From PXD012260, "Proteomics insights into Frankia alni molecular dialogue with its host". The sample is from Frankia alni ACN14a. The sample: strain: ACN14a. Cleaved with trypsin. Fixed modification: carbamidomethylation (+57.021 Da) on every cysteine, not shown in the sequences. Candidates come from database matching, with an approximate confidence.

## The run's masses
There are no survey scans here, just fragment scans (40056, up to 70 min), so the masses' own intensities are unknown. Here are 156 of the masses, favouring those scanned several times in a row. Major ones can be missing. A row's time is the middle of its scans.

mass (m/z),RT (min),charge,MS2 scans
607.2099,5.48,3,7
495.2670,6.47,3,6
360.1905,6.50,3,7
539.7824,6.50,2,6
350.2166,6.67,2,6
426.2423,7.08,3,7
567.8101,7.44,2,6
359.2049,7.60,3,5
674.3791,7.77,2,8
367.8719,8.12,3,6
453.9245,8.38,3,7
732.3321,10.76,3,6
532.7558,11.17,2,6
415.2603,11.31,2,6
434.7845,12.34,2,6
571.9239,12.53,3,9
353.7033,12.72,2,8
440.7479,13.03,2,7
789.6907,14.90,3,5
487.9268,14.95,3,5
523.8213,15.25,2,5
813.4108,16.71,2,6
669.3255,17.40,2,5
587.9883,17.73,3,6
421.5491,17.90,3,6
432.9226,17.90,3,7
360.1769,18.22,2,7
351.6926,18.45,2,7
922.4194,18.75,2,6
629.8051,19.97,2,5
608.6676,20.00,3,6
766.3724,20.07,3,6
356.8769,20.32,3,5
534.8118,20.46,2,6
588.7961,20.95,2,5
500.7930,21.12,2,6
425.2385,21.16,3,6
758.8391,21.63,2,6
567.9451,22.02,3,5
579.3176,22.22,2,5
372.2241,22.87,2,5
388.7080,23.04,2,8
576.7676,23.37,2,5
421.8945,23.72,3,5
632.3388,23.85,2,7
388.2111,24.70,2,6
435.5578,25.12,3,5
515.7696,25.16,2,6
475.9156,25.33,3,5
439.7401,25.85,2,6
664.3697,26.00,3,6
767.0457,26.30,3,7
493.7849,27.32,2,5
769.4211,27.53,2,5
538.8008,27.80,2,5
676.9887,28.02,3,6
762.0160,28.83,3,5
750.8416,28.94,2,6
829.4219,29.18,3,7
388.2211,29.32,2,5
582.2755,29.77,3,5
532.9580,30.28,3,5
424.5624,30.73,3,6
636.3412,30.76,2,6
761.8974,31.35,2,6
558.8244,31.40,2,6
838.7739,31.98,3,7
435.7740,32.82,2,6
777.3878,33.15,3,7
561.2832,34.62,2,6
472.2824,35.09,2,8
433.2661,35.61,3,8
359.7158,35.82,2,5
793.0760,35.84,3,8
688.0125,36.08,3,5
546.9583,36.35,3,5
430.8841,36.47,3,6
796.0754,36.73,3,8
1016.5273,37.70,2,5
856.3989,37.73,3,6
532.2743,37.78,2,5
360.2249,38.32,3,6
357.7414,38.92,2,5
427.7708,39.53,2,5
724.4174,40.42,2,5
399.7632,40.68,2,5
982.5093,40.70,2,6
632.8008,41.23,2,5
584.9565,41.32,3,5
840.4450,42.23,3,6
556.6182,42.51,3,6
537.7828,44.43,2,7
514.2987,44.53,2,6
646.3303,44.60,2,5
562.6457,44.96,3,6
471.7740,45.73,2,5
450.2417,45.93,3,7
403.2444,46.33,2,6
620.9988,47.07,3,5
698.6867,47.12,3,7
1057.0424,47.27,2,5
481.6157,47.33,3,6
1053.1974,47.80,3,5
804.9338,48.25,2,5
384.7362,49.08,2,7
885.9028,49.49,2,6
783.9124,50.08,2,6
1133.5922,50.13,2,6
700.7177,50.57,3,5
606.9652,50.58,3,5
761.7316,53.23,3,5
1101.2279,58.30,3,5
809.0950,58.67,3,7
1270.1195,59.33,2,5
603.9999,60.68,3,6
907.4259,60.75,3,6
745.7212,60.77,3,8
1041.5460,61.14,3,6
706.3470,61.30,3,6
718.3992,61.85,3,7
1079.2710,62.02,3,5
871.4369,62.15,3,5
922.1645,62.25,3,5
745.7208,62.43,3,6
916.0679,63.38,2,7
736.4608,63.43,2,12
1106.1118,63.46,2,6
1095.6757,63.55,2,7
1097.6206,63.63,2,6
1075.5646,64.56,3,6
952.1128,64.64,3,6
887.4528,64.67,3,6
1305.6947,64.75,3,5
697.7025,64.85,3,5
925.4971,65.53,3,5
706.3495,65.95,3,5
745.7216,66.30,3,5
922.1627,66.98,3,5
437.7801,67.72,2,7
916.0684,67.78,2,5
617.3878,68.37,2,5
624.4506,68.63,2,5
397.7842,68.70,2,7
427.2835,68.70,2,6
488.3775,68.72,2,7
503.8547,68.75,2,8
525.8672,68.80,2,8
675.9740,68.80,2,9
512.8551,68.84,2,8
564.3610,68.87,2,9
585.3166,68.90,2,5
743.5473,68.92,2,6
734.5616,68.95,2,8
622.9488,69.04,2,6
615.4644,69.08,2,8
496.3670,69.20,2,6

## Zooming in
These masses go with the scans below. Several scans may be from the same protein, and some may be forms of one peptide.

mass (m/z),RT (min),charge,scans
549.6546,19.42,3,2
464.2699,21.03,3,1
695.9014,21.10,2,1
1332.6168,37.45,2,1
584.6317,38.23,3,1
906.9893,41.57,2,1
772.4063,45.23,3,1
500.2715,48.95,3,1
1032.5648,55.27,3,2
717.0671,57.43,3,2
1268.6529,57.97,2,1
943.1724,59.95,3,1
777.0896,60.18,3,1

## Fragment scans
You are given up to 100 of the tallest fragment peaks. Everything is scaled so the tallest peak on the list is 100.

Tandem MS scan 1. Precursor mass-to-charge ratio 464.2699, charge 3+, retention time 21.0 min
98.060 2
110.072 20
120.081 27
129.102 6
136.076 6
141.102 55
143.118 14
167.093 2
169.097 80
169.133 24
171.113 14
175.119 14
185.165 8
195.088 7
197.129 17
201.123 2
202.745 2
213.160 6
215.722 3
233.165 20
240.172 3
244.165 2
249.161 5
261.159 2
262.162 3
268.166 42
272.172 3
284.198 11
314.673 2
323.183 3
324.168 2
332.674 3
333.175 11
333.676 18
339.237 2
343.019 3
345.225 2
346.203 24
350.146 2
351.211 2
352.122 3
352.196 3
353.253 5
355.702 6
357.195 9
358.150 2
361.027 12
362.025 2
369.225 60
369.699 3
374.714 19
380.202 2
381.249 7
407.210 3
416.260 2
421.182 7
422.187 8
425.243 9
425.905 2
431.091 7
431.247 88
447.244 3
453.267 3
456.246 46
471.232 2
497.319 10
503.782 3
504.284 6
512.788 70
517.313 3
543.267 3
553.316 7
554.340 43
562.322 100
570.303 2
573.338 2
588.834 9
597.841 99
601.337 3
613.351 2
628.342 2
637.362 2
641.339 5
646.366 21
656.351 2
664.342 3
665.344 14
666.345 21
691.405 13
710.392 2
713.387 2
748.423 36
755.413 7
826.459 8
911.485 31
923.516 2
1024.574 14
Interpretation: VPAVLYGHGKPPR
Posterior probability: 99%
Peak labels: 110.072 [immonium H], 136.076 [immonium Y], 141.102 [internal PA-CO], 143.118 [internal AV-CO], 167.093 [internal GH-CO], 169.097 [internal PA], 169.133 [a2], 171.113 [internal AV], 175.119 [y1], 185.165 [internal VL-CO], 195.088 [internal GH], 197.129 [b2], 213.160 [internal VL], 240.172 [a3], 249.161 [y4^2+], 268.166 [b3], 272.172 [y2], 284.198 [internal AVL], 323.183 [internal HGK], 346.203 [y6^2+], 352.196 [y3-NH3], 358.150 [internal YGH], 369.225 [y3], 374.714 [y7^2+], 380.202 [internal GHGK], 381.249 [internal PAVL], 431.247 [y12^3+], 456.246 [y8^2+], 471.232 [internal LYGH], 497.319 [y4], 512.788 [y9^2+], 554.340 [y5], 562.322 [y10^2+], 597.841 [y11^2+], 601.337 [internal PAVLYG], 646.366 [y12^2+], 691.405 [y6], 748.423 [y7], 911.485 [y8], 1024.574 [y9]

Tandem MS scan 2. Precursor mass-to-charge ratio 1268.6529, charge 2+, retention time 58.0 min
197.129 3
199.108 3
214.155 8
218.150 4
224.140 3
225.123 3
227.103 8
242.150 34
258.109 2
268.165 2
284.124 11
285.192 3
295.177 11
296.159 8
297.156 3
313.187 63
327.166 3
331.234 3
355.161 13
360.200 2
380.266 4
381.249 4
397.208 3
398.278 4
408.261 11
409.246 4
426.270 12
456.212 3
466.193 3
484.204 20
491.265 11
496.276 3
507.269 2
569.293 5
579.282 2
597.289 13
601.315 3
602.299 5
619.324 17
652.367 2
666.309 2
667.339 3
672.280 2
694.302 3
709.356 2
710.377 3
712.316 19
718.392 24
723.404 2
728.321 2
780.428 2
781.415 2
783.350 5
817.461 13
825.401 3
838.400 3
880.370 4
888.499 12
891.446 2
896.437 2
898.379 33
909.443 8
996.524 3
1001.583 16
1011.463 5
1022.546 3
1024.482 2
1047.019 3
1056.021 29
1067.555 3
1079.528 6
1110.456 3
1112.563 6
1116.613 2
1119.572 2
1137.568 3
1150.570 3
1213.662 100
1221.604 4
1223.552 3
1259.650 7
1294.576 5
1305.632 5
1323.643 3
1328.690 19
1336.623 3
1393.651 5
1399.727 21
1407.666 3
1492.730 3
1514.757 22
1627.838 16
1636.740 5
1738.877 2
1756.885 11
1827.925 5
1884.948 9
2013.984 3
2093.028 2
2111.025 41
Interpretation: QLALPEGAELDADPDLAVVQCLAK
Posterior probability: 99%
Peak labels: 199.108 [internal PE-CO], 214.155 [a2], 218.150 [y2], 224.140 [b2-H2O], 225.123 [b2-NH3], 227.103 [internal PE], 242.150 [b2], 258.109 [internal EGA], 284.124 [internal PEG], 285.192 [a3], 295.177 [b3-H2O], 296.159 [b3-NH3], 313.187 [b3], 331.234 [y3], 355.161 [internal PEGA], 397.208 [internal LPEG], 398.278 [a4], 408.261 [b4-H2O], 409.246 [b4-NH3], 426.270 [b4], 484.204 [internal PEGAE], 491.265 [y4], 496.276 [internal PDLAV], 597.289 [internal PEGAEL], 602.299 [y5-NH3], 619.324 [y5], 652.367 [b6], 718.392 [y6], 780.428 [b8], 817.461 [y7], 888.499 [y8], 1001.583 [y9], 1022.546 [b10], 1047.019 [y20-H2O^2+], 1056.021 [y20^2+], 1112.563 [y21^2+], 1116.613 [y10], 1119.572 [b11-H2O], 1213.662 [y11], 1259.650 [parent-H2O^2+], 1305.632 [b13-H2O], 1323.643 [b13], 1328.690 [y12], 1399.727 [y13], 1514.757 [y14], 1627.838 [y15], 1738.877 [y16-H2O], 1756.885 [y16], 1827.925 [y17], 1884.948 [y18], 2013.984 [y19], 2093.028 [y20-H2O], 2111.025 [y20]

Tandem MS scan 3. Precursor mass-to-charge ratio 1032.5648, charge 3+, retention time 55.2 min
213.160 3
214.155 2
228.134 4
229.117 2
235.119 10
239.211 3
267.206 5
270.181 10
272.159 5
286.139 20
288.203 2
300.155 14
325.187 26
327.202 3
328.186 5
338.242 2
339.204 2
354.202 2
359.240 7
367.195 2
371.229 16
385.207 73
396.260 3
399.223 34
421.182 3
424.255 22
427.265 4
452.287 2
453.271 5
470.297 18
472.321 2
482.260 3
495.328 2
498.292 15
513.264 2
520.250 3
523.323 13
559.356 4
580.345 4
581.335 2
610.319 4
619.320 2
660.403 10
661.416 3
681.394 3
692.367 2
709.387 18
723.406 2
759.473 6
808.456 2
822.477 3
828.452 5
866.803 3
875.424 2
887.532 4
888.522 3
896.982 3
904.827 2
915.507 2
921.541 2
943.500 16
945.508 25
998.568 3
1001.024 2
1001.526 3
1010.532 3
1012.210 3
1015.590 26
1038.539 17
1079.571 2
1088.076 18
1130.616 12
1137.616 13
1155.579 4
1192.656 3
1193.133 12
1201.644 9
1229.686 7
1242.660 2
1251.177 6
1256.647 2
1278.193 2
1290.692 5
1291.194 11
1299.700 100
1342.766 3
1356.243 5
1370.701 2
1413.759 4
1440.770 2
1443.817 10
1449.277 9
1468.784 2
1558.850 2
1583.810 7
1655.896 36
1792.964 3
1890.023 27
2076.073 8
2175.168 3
Interpretation: VVADIPVQVVGEPHPDTLVDQQVTSIALR
Posterior probability: 99%
Peak labels: 213.160 [internal LV], 228.134 [internal VQ], 229.117 [internal DI], 235.119 [internal PH], 270.181 [b3], 272.159 [internal SIA], 286.139 [internal VAD], 288.203 [y2], 300.155 [internal ADI], 325.187 [internal PVQ], 327.202 [internal VQV], 328.186 [internal LVD], 359.240 [y3], 367.195 [b4-H2O], 385.207 [b4], 399.223 [internal VADI], 421.182 [internal GEPH], 424.255 [internal PVQV], 470.297 [a5], 472.321 [y4], 498.292 [b5], 523.323 [internal PVQVV], 559.356 [y5], 580.345 [internal PVQVVG], 660.403 [y6], 759.473 [y7], 822.477 [b8], 828.452 [y15^2+], 887.532 [y8], 896.982 [y16^2+], 921.541 [b9], 945.508 [y17^2+], 998.568 [y9-NH3], 1001.024 [y18-H2O^2+], 1001.526 [y18-NH3^2+], 1015.590 [y9], 1038.539 [y19^2+], 1079.571 [y20-NH3^2+], 1088.076 [y20^2+], 1130.616 [y10], 1137.616 [y21^2+], 1193.133 [y22-NH3^2+], 1201.644 [y22^2+], 1229.686 [y11], 1242.660 [y23-NH3^2+], 1251.177 [y23^2+], 1290.692 [y24-H2O^2+], 1291.194 [y24-NH3^2+], 1299.700 [y24^2+], 1342.766 [y12], 1356.243 [y25^2+], 1413.759 [y26^2+], 1440.770 [b14], 1443.817 [y13], 1449.277 [y27^2+], 1558.850 [y14], 1655.896 [y15], 1792.964 [y16], 1890.023 [y17], 2076.073 [y19]

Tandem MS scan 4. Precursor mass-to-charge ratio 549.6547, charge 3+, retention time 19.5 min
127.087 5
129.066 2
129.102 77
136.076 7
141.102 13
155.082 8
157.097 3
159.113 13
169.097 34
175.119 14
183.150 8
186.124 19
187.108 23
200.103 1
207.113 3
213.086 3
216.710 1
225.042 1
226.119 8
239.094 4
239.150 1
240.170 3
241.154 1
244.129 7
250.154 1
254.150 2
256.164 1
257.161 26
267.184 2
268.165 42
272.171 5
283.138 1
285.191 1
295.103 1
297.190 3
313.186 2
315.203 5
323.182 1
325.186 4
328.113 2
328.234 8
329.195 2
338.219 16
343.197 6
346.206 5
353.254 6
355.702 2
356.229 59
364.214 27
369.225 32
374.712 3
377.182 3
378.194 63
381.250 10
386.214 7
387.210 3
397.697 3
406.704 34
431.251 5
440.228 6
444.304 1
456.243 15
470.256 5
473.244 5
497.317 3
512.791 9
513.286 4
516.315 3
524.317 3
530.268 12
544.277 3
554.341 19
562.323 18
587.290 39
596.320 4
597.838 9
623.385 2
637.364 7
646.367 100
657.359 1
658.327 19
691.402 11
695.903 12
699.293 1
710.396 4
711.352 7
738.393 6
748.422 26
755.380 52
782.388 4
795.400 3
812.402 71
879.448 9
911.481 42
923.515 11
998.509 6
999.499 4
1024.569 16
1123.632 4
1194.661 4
Compared with scan 1, this peptide measures about 256.15 Da heavier. Shared peaks include scan 1's y7^2+, y8, y8^2+, y9, y9^2+, y10^2+, y11^2+ and y12^2+. Shifted by that mass: that scan's b3 to 524.317 (b6 here).
Interpretation: AGKVPAVLYGHGKPPR
Posterior probability: 99%
Peak labels: 129.066 [b2], 136.076 [immonium Y], 175.119 [y1], 239.150 [b3-H2O], 254.150 [b6-NH3^2+], 257.161 [b3], 268.165 [internal VPA], 272.171 [y2], 285.191 [internal GKV], 323.182 [internal HGK], 328.234 [a4], 338.219 [b4-H2O], 346.206 [y6^2+], 356.229 [b4], 369.225 [y3], 374.712 [y7^2+], 381.250 [internal PAVL], 456.243 [y8^2+], 497.317 [y4], 512.791 [y9^2+], 524.317 [b6], 554.341 [y5], 562.323 [y10^2+], 597.838 [y11^2+], 623.385 [b7], 646.367 [y12^2+], 691.402 [y6], 695.903 [y13^2+], 748.422 [y7], 911.481 [y8], 1024.569 [y9], 1123.632 [y10], 1194.661 [y11]
Likely also present: PDDTAGAAAPADGGHGLR, 3+, precursor 550.26. Ions: 213.086 [b2], 328.113 [b3], 699.293 [b8], 711.352 [y7], 782.388 [y8], 879.448 [y9]

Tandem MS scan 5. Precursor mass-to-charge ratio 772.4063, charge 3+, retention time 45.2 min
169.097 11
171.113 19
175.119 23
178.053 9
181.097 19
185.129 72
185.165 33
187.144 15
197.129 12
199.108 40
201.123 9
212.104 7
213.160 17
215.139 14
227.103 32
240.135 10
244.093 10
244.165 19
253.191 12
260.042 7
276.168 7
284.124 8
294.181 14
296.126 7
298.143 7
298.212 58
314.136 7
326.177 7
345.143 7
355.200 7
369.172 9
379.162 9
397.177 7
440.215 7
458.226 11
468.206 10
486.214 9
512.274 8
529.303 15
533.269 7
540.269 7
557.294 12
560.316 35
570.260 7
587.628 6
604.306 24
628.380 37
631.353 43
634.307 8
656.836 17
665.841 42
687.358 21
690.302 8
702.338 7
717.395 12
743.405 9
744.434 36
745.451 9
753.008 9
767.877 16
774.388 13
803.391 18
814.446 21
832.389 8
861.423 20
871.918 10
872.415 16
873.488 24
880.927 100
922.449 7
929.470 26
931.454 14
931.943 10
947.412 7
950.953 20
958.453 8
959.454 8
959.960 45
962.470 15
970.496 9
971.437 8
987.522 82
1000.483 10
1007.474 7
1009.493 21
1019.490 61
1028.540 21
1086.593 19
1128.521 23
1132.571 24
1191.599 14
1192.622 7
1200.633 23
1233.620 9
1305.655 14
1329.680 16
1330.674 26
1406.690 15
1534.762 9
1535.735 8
Interpretation: ALLVGTPEGATNYVDADVREPK
Posterior probability: 90%
Peak labels: 185.129 [b2], 244.165 [y2], 284.124 [internal PEG], 298.212 [b3], 355.200 [y3-H2O], 379.162 [internal TNY], 529.303 [y4], 628.380 [y5], 743.405 [y6], 767.877 [y14^2+], 814.446 [y7], 832.389 [y15^2+], 871.918 [y16-H2O^2+], 872.415 [y16-NH3^2+], 880.927 [y16^2+], 922.449 [y17-H2O^2+], 929.470 [y8], 931.454 [y17^2+], 950.953 [y18-H2O^2+], 959.960 [y18^2+], 1000.483 [y19-H2O^2+], 1009.493 [y19^2+], 1028.540 [y9], 1191.599 [y10], 1305.655 [y11], 1406.690 [y12], 1534.762 [y14]
Likely also present: LTENVNELAGNLTR, 2+, precursor 772.41. Ions: 175.119 [y1], 215.139 [b2], 276.168 [y2], 458.226 [b4], 557.294 [b5], 560.316 [y5], 631.353 [y6], 744.434 [y7], 987.522 [y9], 1086.593 [y10], 1200.633 [y11], 1329.680 [y12]

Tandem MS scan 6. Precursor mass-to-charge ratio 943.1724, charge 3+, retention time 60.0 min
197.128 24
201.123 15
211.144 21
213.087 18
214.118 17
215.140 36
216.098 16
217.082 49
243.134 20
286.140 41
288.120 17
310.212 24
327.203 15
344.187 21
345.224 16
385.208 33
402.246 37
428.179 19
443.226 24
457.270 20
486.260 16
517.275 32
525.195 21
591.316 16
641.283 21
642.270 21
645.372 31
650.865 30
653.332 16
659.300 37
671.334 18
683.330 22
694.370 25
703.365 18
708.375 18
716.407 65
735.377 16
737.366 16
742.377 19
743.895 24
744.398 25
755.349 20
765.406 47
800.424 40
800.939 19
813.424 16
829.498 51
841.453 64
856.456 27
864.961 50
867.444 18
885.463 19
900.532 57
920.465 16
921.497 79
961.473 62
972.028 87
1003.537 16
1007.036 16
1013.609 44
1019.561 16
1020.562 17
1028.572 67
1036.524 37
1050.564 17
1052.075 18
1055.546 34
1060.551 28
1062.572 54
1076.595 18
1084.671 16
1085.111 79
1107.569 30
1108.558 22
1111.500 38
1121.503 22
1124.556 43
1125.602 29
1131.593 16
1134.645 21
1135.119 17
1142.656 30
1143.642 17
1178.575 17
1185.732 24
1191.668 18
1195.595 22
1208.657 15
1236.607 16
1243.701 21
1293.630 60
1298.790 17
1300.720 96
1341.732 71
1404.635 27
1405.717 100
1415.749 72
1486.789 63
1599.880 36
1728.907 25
Interpretation: TDAGTNVLLTLELADGTELALAKDVQR
Posterior probability: 99%
Peak labels: 197.128 [internal LT-H2O], 214.118 [internal NV], 215.140 [internal LT], 216.098 [internal TN], 217.082 [b2], 243.134 [internal LE], 288.120 [b3], 327.203 [internal NVL], 402.246 [y3], 428.179 [b5-H2O], 517.275 [y4], 641.283 [b7-H2O], 642.270 [b7-NH3], 645.372 [y5], 650.865 [y12^2+], 659.300 [b7], 708.375 [y13^2+], 716.407 [y6], 735.377 [y14-NH3^2+], 743.895 [y14^2+], 744.398 [y14^2+ isotope], 755.349 [b8-NH3], 829.498 [y7], 856.456 [y16-NH3^2+], 864.961 [y16^2+], 885.463 [b9], 900.532 [y8], 921.497 [y17^2+], 972.028 [y18^2+], 1013.609 [y9], 1019.561 [y19-H2O^2+], 1028.572 [y19^2+], 1076.595 [y20-NH3^2+], 1085.111 [y20^2+], 1134.645 [y21^2+], 1142.656 [y10], 1191.668 [y22^2+], 1243.701 [y11], 1300.720 [y12], 1341.732 [b13], 1415.749 [y13], 1486.789 [y14], 1599.880 [y15], 1728.907 [y16]

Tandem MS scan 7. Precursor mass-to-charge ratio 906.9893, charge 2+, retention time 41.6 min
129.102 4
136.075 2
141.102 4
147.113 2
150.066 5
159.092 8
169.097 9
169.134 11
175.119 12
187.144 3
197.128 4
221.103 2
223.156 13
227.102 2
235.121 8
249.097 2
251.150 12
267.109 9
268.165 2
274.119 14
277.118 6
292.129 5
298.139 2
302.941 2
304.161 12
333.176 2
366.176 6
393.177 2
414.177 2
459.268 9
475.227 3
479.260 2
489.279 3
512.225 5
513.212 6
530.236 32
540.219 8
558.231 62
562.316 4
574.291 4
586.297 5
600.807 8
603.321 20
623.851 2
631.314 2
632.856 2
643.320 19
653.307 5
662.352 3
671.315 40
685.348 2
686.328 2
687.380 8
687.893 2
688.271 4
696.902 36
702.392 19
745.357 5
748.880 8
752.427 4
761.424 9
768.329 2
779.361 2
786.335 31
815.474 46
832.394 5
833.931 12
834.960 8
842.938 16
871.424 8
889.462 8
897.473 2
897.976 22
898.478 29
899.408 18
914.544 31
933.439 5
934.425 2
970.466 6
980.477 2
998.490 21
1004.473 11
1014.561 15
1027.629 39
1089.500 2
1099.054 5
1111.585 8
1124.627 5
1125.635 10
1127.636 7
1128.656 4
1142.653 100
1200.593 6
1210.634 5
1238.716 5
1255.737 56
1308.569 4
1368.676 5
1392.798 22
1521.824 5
Interpretation: GSFEHIDLVLVNRGEK
Posterior probability: 90%
Peak labels: 129.102 [y1-H2O], 147.113 [y1], 223.156 [internal HI-CO], 249.097 [internal EH-H2O], 251.150 [internal HI], 267.109 [internal EH], 274.119 [b3-H2O], 277.118 [internal FE], 292.129 [b3], 333.176 [y3], 366.176 [internal HID], 414.177 [internal FEH], 479.260 [internal HIDL], 489.279 [y4], 530.236 [a5], 540.219 [b5-H2O], 558.231 [b5], 586.297 [y5-NH3], 603.321 [y5], 643.320 [a6], 653.307 [b6-H2O], 671.315 [b6], 687.893 [y12-H2O^2+], 696.902 [y12^2+], 702.392 [y6], 752.427 [y13-H2O^2+], 761.424 [y13^2+], 768.329 [b7-H2O], 786.335 [b7], 815.474 [y7], 833.931 [b15^2+], 834.960 [y14^2+], 897.976 [parent-H2O^2+], 898.478 [parent-NH3^2+], 914.544 [y8], 980.477 [b9-H2O], 998.490 [b9], 1027.629 [y9], 1111.585 [b10], 1124.627 [y10-H2O], 1125.635 [y10-NH3], 1142.653 [y10], 1210.634 [b11], 1238.716 [y11-NH3], 1255.737 [y11], 1392.798 [y12], 1521.824 [y13]

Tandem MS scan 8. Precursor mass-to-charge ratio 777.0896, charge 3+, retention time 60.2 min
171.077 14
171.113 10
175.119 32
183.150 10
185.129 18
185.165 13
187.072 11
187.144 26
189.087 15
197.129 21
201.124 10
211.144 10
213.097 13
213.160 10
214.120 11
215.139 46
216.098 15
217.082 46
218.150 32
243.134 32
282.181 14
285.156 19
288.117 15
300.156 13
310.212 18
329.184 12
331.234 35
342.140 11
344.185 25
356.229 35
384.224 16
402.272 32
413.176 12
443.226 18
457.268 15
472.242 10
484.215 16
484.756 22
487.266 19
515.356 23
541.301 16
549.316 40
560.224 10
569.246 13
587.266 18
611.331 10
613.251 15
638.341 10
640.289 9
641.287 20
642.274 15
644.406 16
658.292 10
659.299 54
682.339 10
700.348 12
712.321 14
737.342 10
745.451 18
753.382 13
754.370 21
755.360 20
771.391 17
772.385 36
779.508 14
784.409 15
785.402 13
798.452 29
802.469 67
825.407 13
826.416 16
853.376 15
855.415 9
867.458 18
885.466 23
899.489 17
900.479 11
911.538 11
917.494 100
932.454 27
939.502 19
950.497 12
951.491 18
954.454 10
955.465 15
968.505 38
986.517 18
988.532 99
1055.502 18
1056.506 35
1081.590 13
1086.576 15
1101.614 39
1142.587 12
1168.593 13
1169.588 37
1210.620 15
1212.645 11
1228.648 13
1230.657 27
Compared with scan 6, the neutral mass is about 498.25 Da lighter. The peaks in common include scan 6's b2, b3, b7 and b9. Moved by the same mass: scan 6's y9 to 515.356 (y5 here), y10 to 644.406 (y6 here), y11 to 745.451 (y7 here), y12 to 802.469 (y8 here), y13 to 917.494 (y9 here).
Interpretation: TDAGTNVLLTLELADGTELALAK
Posterior probability: 99%
Peak labels: 185.129 [internal LA], 185.165 [internal VL-CO], 187.072 [internal DA], 187.144 [internal LT-CO], 189.087 [a2], 197.129 [internal LT-H2O], 201.124 [y2-NH3], 213.160 [internal VL], 214.120 [internal NV], 215.139 [internal LT], 216.098 [internal TN], 217.082 [b2], 218.150 [y2], 243.134 [internal LE], 288.117 [b3], 300.156 [internal LAD], 331.234 [y3], 402.272 [y4], 457.268 [internal LTLE], 515.356 [y5], 641.287 [b7-H2O], 642.274 [b7-NH3], 644.406 [y6], 659.299 [b7], 745.451 [y7], 754.370 [b8-H2O], 755.360 [b8-NH3], 772.385 [b8], 802.469 [y8], 867.458 [b9-H2O], 885.466 [b9], 899.489 [y9-H2O], 900.479 [y9-NH3], 917.494 [y9], 968.505 [b10-H2O], 986.517 [b10], 988.532 [y10], 1081.590 [b11-H2O], 1101.614 [y11], 1210.620 [b12-H2O], 1212.645 [y12-H2O], 1228.648 [b12], 1230.657 [y12]
Likely also present: GLGGVLTELVEAAEGH, 2+, precursor 776.41. Ions: 171.113 [b2], 213.097 [y2], 285.156 [b4], 342.140 [y3], 384.224 [b5], 413.176 [y4], 484.215 [y5], 825.407 [y8], 954.454 [y9], 1055.502 [y10], 1168.593 [y11]

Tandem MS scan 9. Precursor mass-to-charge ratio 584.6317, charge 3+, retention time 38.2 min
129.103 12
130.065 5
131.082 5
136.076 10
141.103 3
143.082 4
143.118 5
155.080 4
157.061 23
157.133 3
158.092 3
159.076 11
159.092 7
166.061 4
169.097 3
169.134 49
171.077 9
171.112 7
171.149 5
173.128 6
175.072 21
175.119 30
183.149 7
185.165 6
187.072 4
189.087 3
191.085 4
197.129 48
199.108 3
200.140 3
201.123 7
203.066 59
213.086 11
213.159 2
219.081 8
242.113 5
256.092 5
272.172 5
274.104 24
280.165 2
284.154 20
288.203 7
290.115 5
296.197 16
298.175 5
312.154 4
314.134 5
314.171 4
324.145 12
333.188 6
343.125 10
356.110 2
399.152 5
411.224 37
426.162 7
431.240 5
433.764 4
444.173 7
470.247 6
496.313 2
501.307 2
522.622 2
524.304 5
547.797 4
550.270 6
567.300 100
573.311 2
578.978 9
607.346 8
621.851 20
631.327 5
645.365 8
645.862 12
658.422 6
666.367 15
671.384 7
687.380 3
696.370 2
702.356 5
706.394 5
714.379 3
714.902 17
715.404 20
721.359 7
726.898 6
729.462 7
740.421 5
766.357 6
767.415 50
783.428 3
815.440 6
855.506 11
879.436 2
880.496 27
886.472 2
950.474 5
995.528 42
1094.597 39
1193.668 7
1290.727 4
Interpretation: SDASTPVVDITVPHSAR
Posterior probability: 90%
Peak labels: 131.082 [internal AS-CO], 158.092 [y1-NH3], 159.076 [internal AS], 169.134 [internal PV-CO], 171.077 [internal ST-H2O], 171.112 [internal TP-CO], 173.128 [internal TV-CO], 175.072 [a2], 175.119 [y1], 187.072 [internal DA], 189.087 [internal ST], 197.129 [internal PV], 199.108 [internal TP], 201.123 [internal TV], 203.066 [b2], 256.092 [b3-H2O], 274.104 [b3], 280.165 [internal TPV-H2O], 284.154 [y5^2+], 296.197 [internal PVV], 298.175 [internal TPV], 314.171 [internal VVD], 333.188 [y3], 343.125 [b4-H2O], 411.224 [internal PVVD], 444.173 [b5-H2O], 470.247 [y4], 547.797 [y10^2+], 550.270 [y5-NH3], 567.300 [y5], 645.862 [y12^2+], 666.367 [y6], 687.380 [y13-H2O^2+], 767.415 [y7], 880.496 [y8], 995.528 [y9], 1094.597 [y10], 1193.668 [y11], 1290.727 [y12]

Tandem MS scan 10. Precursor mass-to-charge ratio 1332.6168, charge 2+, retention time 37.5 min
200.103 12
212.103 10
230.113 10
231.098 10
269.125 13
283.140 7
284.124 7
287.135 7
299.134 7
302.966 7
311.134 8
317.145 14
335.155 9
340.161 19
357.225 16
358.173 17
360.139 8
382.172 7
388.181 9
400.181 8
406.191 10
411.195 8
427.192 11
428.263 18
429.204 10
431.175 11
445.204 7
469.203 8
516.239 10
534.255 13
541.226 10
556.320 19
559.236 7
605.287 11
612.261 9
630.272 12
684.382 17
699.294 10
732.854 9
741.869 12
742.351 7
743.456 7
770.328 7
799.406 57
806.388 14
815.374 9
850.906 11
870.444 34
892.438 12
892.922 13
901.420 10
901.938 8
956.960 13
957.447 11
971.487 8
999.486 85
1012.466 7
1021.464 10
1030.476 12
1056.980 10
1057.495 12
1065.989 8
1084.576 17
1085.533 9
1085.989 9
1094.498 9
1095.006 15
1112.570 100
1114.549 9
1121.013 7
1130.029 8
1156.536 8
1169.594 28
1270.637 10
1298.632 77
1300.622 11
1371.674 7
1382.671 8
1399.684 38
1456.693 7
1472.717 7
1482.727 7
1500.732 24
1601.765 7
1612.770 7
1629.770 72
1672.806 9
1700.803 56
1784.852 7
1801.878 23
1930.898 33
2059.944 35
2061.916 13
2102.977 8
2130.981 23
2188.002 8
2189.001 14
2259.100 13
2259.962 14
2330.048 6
Interpretation: RTVAQQDAELGETTEATEEAGAASASA
Posterior probability: 99%
Peak labels: 200.103 [internal AQ], 230.113 [y3-H2O], 231.098 [internal ET], 287.135 [internal GAAS], 317.145 [y4-H2O], 335.155 [y4], 357.225 [b3], 360.139 [internal TEE], 388.181 [y5-H2O], 406.191 [y5], 428.263 [b4], 431.175 [internal EATE], 516.239 [y7-H2O], 534.255 [y7], 556.320 [b5], 605.287 [y8], 684.382 [b6], 741.869 [b14-H2O^2+], 742.351 [b14-NH3^2+], 799.406 [b7], 806.388 [b15-H2O^2+], 850.906 [b16^2+], 870.444 [b8], 892.438 [b17-H2O^2+], 892.922 [b17-NH3^2+], 901.420 [b17^2+], 956.960 [b18-H2O^2+], 957.447 [b18-NH3^2+], 971.487 [a9], 999.486 [b9], 1021.464 [b19-H2O^2+], 1030.476 [b19^2+], 1056.980 [b20-H2O^2+], 1057.495 [b20-NH3^2+], 1065.989 [b20^2+], 1084.576 [a10], 1085.989 [b21-NH3^2+], 1094.498 [b21^2+], 1095.006 [b21^2+ isotope], 1112.570 [b10], 1121.013 [b22-H2O^2+], 1130.029 [b22^2+], 1156.536 [b23-H2O^2+], 1169.594 [b11], 1270.637 [a12], 1298.632 [b12], 1382.671 [b13-NH3], 1399.684 [b13], 1482.727 [b14-H2O], 1500.732 [b14], 1629.770 [b15], 1672.806 [a16], 1700.803 [b16], 1784.852 [b17-NH3], 1801.878 [b17], 1930.898 [b18], 2059.944 [b19], 2102.977 [a20], 2130.981 [b20], 2188.002 [b21], 2189.001 [b21 isotope], 2330.048 [b23]

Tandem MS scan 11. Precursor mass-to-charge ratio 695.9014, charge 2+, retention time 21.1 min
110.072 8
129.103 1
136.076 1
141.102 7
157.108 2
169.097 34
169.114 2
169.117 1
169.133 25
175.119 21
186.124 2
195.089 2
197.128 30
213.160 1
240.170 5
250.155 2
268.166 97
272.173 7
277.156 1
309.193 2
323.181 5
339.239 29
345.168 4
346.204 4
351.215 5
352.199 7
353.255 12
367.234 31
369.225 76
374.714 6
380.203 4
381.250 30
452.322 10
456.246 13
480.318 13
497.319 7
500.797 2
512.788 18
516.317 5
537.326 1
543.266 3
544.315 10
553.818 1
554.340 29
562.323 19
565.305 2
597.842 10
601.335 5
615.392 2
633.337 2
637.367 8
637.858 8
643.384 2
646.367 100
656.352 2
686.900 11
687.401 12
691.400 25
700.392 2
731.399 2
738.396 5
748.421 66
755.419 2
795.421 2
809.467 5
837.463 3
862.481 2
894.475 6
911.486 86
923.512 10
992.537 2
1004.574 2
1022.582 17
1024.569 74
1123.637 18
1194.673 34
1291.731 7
The same neutral mass as scan 1, in a different charge state and at about the same time. The peaks in common include scan 1's y7^2+, y8, y8^2+, y9, y9^2+, y10^2+, y11^2+ and y12^2+.
Interpretation: VPAVLYGHGKPPR
Posterior probability: 99%
Peak labels: 110.072 [immonium H], 136.076 [immonium Y], 141.102 [internal PA-CO], 157.108 [y1-H2O], 169.097 [internal PA], 169.133 [a2], 175.119 [y1], 186.124 [internal GK], 195.089 [internal GH], 197.128 [b2], 213.160 [internal VL], 240.170 [a3], 250.155 [b3-H2O], 268.166 [b3], 272.173 [y2], 277.156 [internal LY], 323.181 [internal HGK], 339.239 [a4], 346.204 [y6^2+], 351.215 [y3-H2O], 352.199 [y3-NH3], 367.234 [b4], 369.225 [y3], 374.714 [y7^2+], 380.203 [internal GHGK], 381.250 [internal PAVL], 452.322 [a5], 456.246 [y8^2+], 480.318 [b5], 497.319 [y4], 512.788 [y9^2+], 544.315 [internal PAVLY], 554.340 [y5], 562.323 [y10^2+], 597.842 [y11^2+], 601.335 [internal PAVLYG], 637.858 [y12-NH3^2+], 643.384 [b6], 646.367 [y12^2+], 686.900 [parent-H2O^2+], 687.401 [parent-H2O^2+ isotope], 691.400 [y6], 731.399 [y7-NH3], 748.421 [y7], 809.467 [a8], 837.463 [b8], 894.475 [b9], 911.486 [y8], 1004.574 [b10-H2O], 1022.582 [b10], 1024.569 [y9], 1123.637 [y10], 1194.673 [y11], 1291.731 [y12]

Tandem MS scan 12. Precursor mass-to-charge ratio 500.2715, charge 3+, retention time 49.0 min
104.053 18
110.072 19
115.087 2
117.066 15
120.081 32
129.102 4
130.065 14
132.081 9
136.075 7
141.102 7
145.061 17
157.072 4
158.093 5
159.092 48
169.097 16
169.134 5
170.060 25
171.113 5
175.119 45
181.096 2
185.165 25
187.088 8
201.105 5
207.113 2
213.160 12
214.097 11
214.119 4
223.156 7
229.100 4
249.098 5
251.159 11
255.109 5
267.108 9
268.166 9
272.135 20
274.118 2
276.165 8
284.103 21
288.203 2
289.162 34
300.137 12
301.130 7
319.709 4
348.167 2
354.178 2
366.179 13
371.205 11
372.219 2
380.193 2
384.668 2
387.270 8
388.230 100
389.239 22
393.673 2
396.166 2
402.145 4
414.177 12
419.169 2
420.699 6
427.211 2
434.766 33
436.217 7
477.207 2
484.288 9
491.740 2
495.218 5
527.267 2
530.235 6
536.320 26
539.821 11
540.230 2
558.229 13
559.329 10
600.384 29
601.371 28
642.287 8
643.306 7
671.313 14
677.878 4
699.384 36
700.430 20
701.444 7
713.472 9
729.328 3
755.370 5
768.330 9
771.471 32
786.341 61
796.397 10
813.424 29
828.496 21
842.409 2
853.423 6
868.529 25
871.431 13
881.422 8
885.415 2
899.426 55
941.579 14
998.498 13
Compared with scan 7, this peptide measures about 314.17 Da lighter. Shared peaks include scan 7's b5, b6, b7 and b9. Moved by the same mass: that scan's y6 to 388.230 (y3 here), y8 to 600.384 (y5 here), y9 to 713.472 (y6 here), y10 to 828.496 (y7 here), y11 to 941.579 (y8 here).
Interpretation: GSFEHIDLVLVNR
Posterior probability: 99%
Peak labels: 110.072 [immonium H], 117.066 [a2], 120.081 [immonium F], 145.061 [b2], 158.093 [y1-NH3], 175.119 [y1], 185.165 [internal LV-CO], 213.160 [internal LV], 214.119 [internal VN], 249.098 [internal EH-H2O], 251.159 [y4^2+], 267.108 [internal EH], 272.135 [y2-NH3], 274.118 [b3-H2O], 289.162 [y2], 366.179 [internal HID], 371.205 [y3-NH3], 380.193 [internal EHI], 384.668 [b7-H2O^2+], 388.230 [y3], 393.673 [b7^2+], 396.166 [internal FEH-H2O], 414.177 [internal FEH], 484.288 [y4-NH3], 495.218 [internal EHID], 530.235 [a5], 539.821 [y9^2+], 558.229 [b5], 600.384 [y5], 671.313 [b6], 677.878 [y11^2+], 713.472 [y6], 768.330 [b7-H2O], 786.341 [b7], 828.496 [y7], 871.431 [a8], 881.422 [b8-H2O], 899.426 [b8], 941.579 [y8], 998.498 [b9]
Likely also present: MPAVVDLVR, 2+, precursor 500.29. Ions: 229.100 [b2], 300.137 [b3], 387.270 [y3], 601.371 [y5], 771.471 [y7], 868.529 [y8]

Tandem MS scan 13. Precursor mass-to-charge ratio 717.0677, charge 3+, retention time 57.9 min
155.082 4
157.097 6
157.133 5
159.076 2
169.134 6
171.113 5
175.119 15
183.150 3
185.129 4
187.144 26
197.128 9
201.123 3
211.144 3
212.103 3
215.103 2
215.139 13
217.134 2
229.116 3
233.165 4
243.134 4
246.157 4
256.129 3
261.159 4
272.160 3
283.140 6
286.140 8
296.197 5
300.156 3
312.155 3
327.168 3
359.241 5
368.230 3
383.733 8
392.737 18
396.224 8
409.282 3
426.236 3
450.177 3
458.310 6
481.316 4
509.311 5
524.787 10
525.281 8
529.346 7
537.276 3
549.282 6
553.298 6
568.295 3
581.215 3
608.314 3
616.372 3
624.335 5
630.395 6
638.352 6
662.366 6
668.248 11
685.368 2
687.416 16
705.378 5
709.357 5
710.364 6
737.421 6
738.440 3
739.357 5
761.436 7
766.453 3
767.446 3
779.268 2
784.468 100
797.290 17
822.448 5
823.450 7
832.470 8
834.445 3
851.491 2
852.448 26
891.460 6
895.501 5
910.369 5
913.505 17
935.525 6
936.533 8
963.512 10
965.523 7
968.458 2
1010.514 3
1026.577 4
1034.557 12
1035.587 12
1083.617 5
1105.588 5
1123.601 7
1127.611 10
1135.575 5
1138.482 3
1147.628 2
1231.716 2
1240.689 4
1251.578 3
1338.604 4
Interpretation: LPNAIEVDITGLEPGTAVLAR
Posterior probability: 99%
Peak labels: 155.082 [internal PG], 157.133 [internal AI-CO], 159.076 [internal TG], 171.113 [internal GL], 175.119 [y1], 183.150 [a2], 185.129 [internal AI], 187.144 [internal IT-CO], 197.128 [internal IT-H2O], 201.123 [internal EV-CO], 211.144 [b2], 212.103 [internal PN], 215.103 [internal VD], 215.139 [internal IT], 229.116 [internal EV], 243.134 [internal IE], 246.157 [y2], 256.129 [internal PGT], 272.160 [internal ITG], 283.140 [internal PNA], 300.156 [internal GLE], 327.168 [internal PGTA], 359.241 [y3], 368.230 [a4], 383.733 [y8-H2O^2+], 392.737 [y8^2+], 396.224 [b4], 426.236 [internal PGTAV], 458.310 [y4], 481.316 [a5], 509.311 [b5], 529.346 [y5], 624.335 [internal PNAIEV], 630.395 [y6], 638.352 [b6], 687.416 [y7], 737.421 [b7], 766.453 [y8-H2O], 767.446 [y8-NH3], 784.468 [y8], 834.445 [b8-H2O], 852.448 [b8], 895.501 [y9-H2O], 913.505 [y9], 965.523 [b9], 1083.617 [y11], 1105.588 [b11-H2O], 1123.601 [b11]

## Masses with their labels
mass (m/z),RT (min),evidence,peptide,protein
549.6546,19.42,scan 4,AGKVPAVLYGHGKPPR,rplY
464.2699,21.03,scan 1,VPAVLYGHGKPPR,rplY
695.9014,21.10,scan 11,VPAVLYGHGKPPR,rplY
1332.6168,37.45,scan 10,RTVAQQDAELGETTEATEEAGAASASA,rplY
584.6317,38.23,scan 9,SDASTPVVDITVPHSAR,S-adenosyl methyltransferase (Q0RUB7)
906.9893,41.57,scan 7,GSFEHIDLVLVNRGEK,rplY
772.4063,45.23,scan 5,ALLVGTPEGATNYVDADVREPK,S-adenosyl methyltransferase (Q0RUB7)
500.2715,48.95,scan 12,GSFEHIDLVLVNR,rplY
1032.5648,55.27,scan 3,VVADIPVQVVGEPHPDTLVDQQVTSIALR,rplY
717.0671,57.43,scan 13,LPNAIEVDITGLEPGTAVLAR,rplY
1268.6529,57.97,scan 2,QLALPEGAELDADPDLAVVQCLAK,rplY
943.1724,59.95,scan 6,TDAGTNVLLTLELADGTELALAKDVQR,rplY
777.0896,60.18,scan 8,TDAGTNVLLTLELADGTELALAK,rplY

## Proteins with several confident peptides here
- Scans 1, 2, 3, 4, 6, 7, 8, 10, 11, 12 and 13: 10 peptides of Large ribosomal subunit protein bL25 (rplY, Q0RCD5). These scans cover residues 37-52, 67-93, 98-142 and 148-219 of its 219 residues.
- Scans 5 and 9: 2 peptides of S-adenosyl methyltransferase (FRAAL0147, Q0RUB7). These scans cover residues 2-18 and 115-136 of its 265 residues.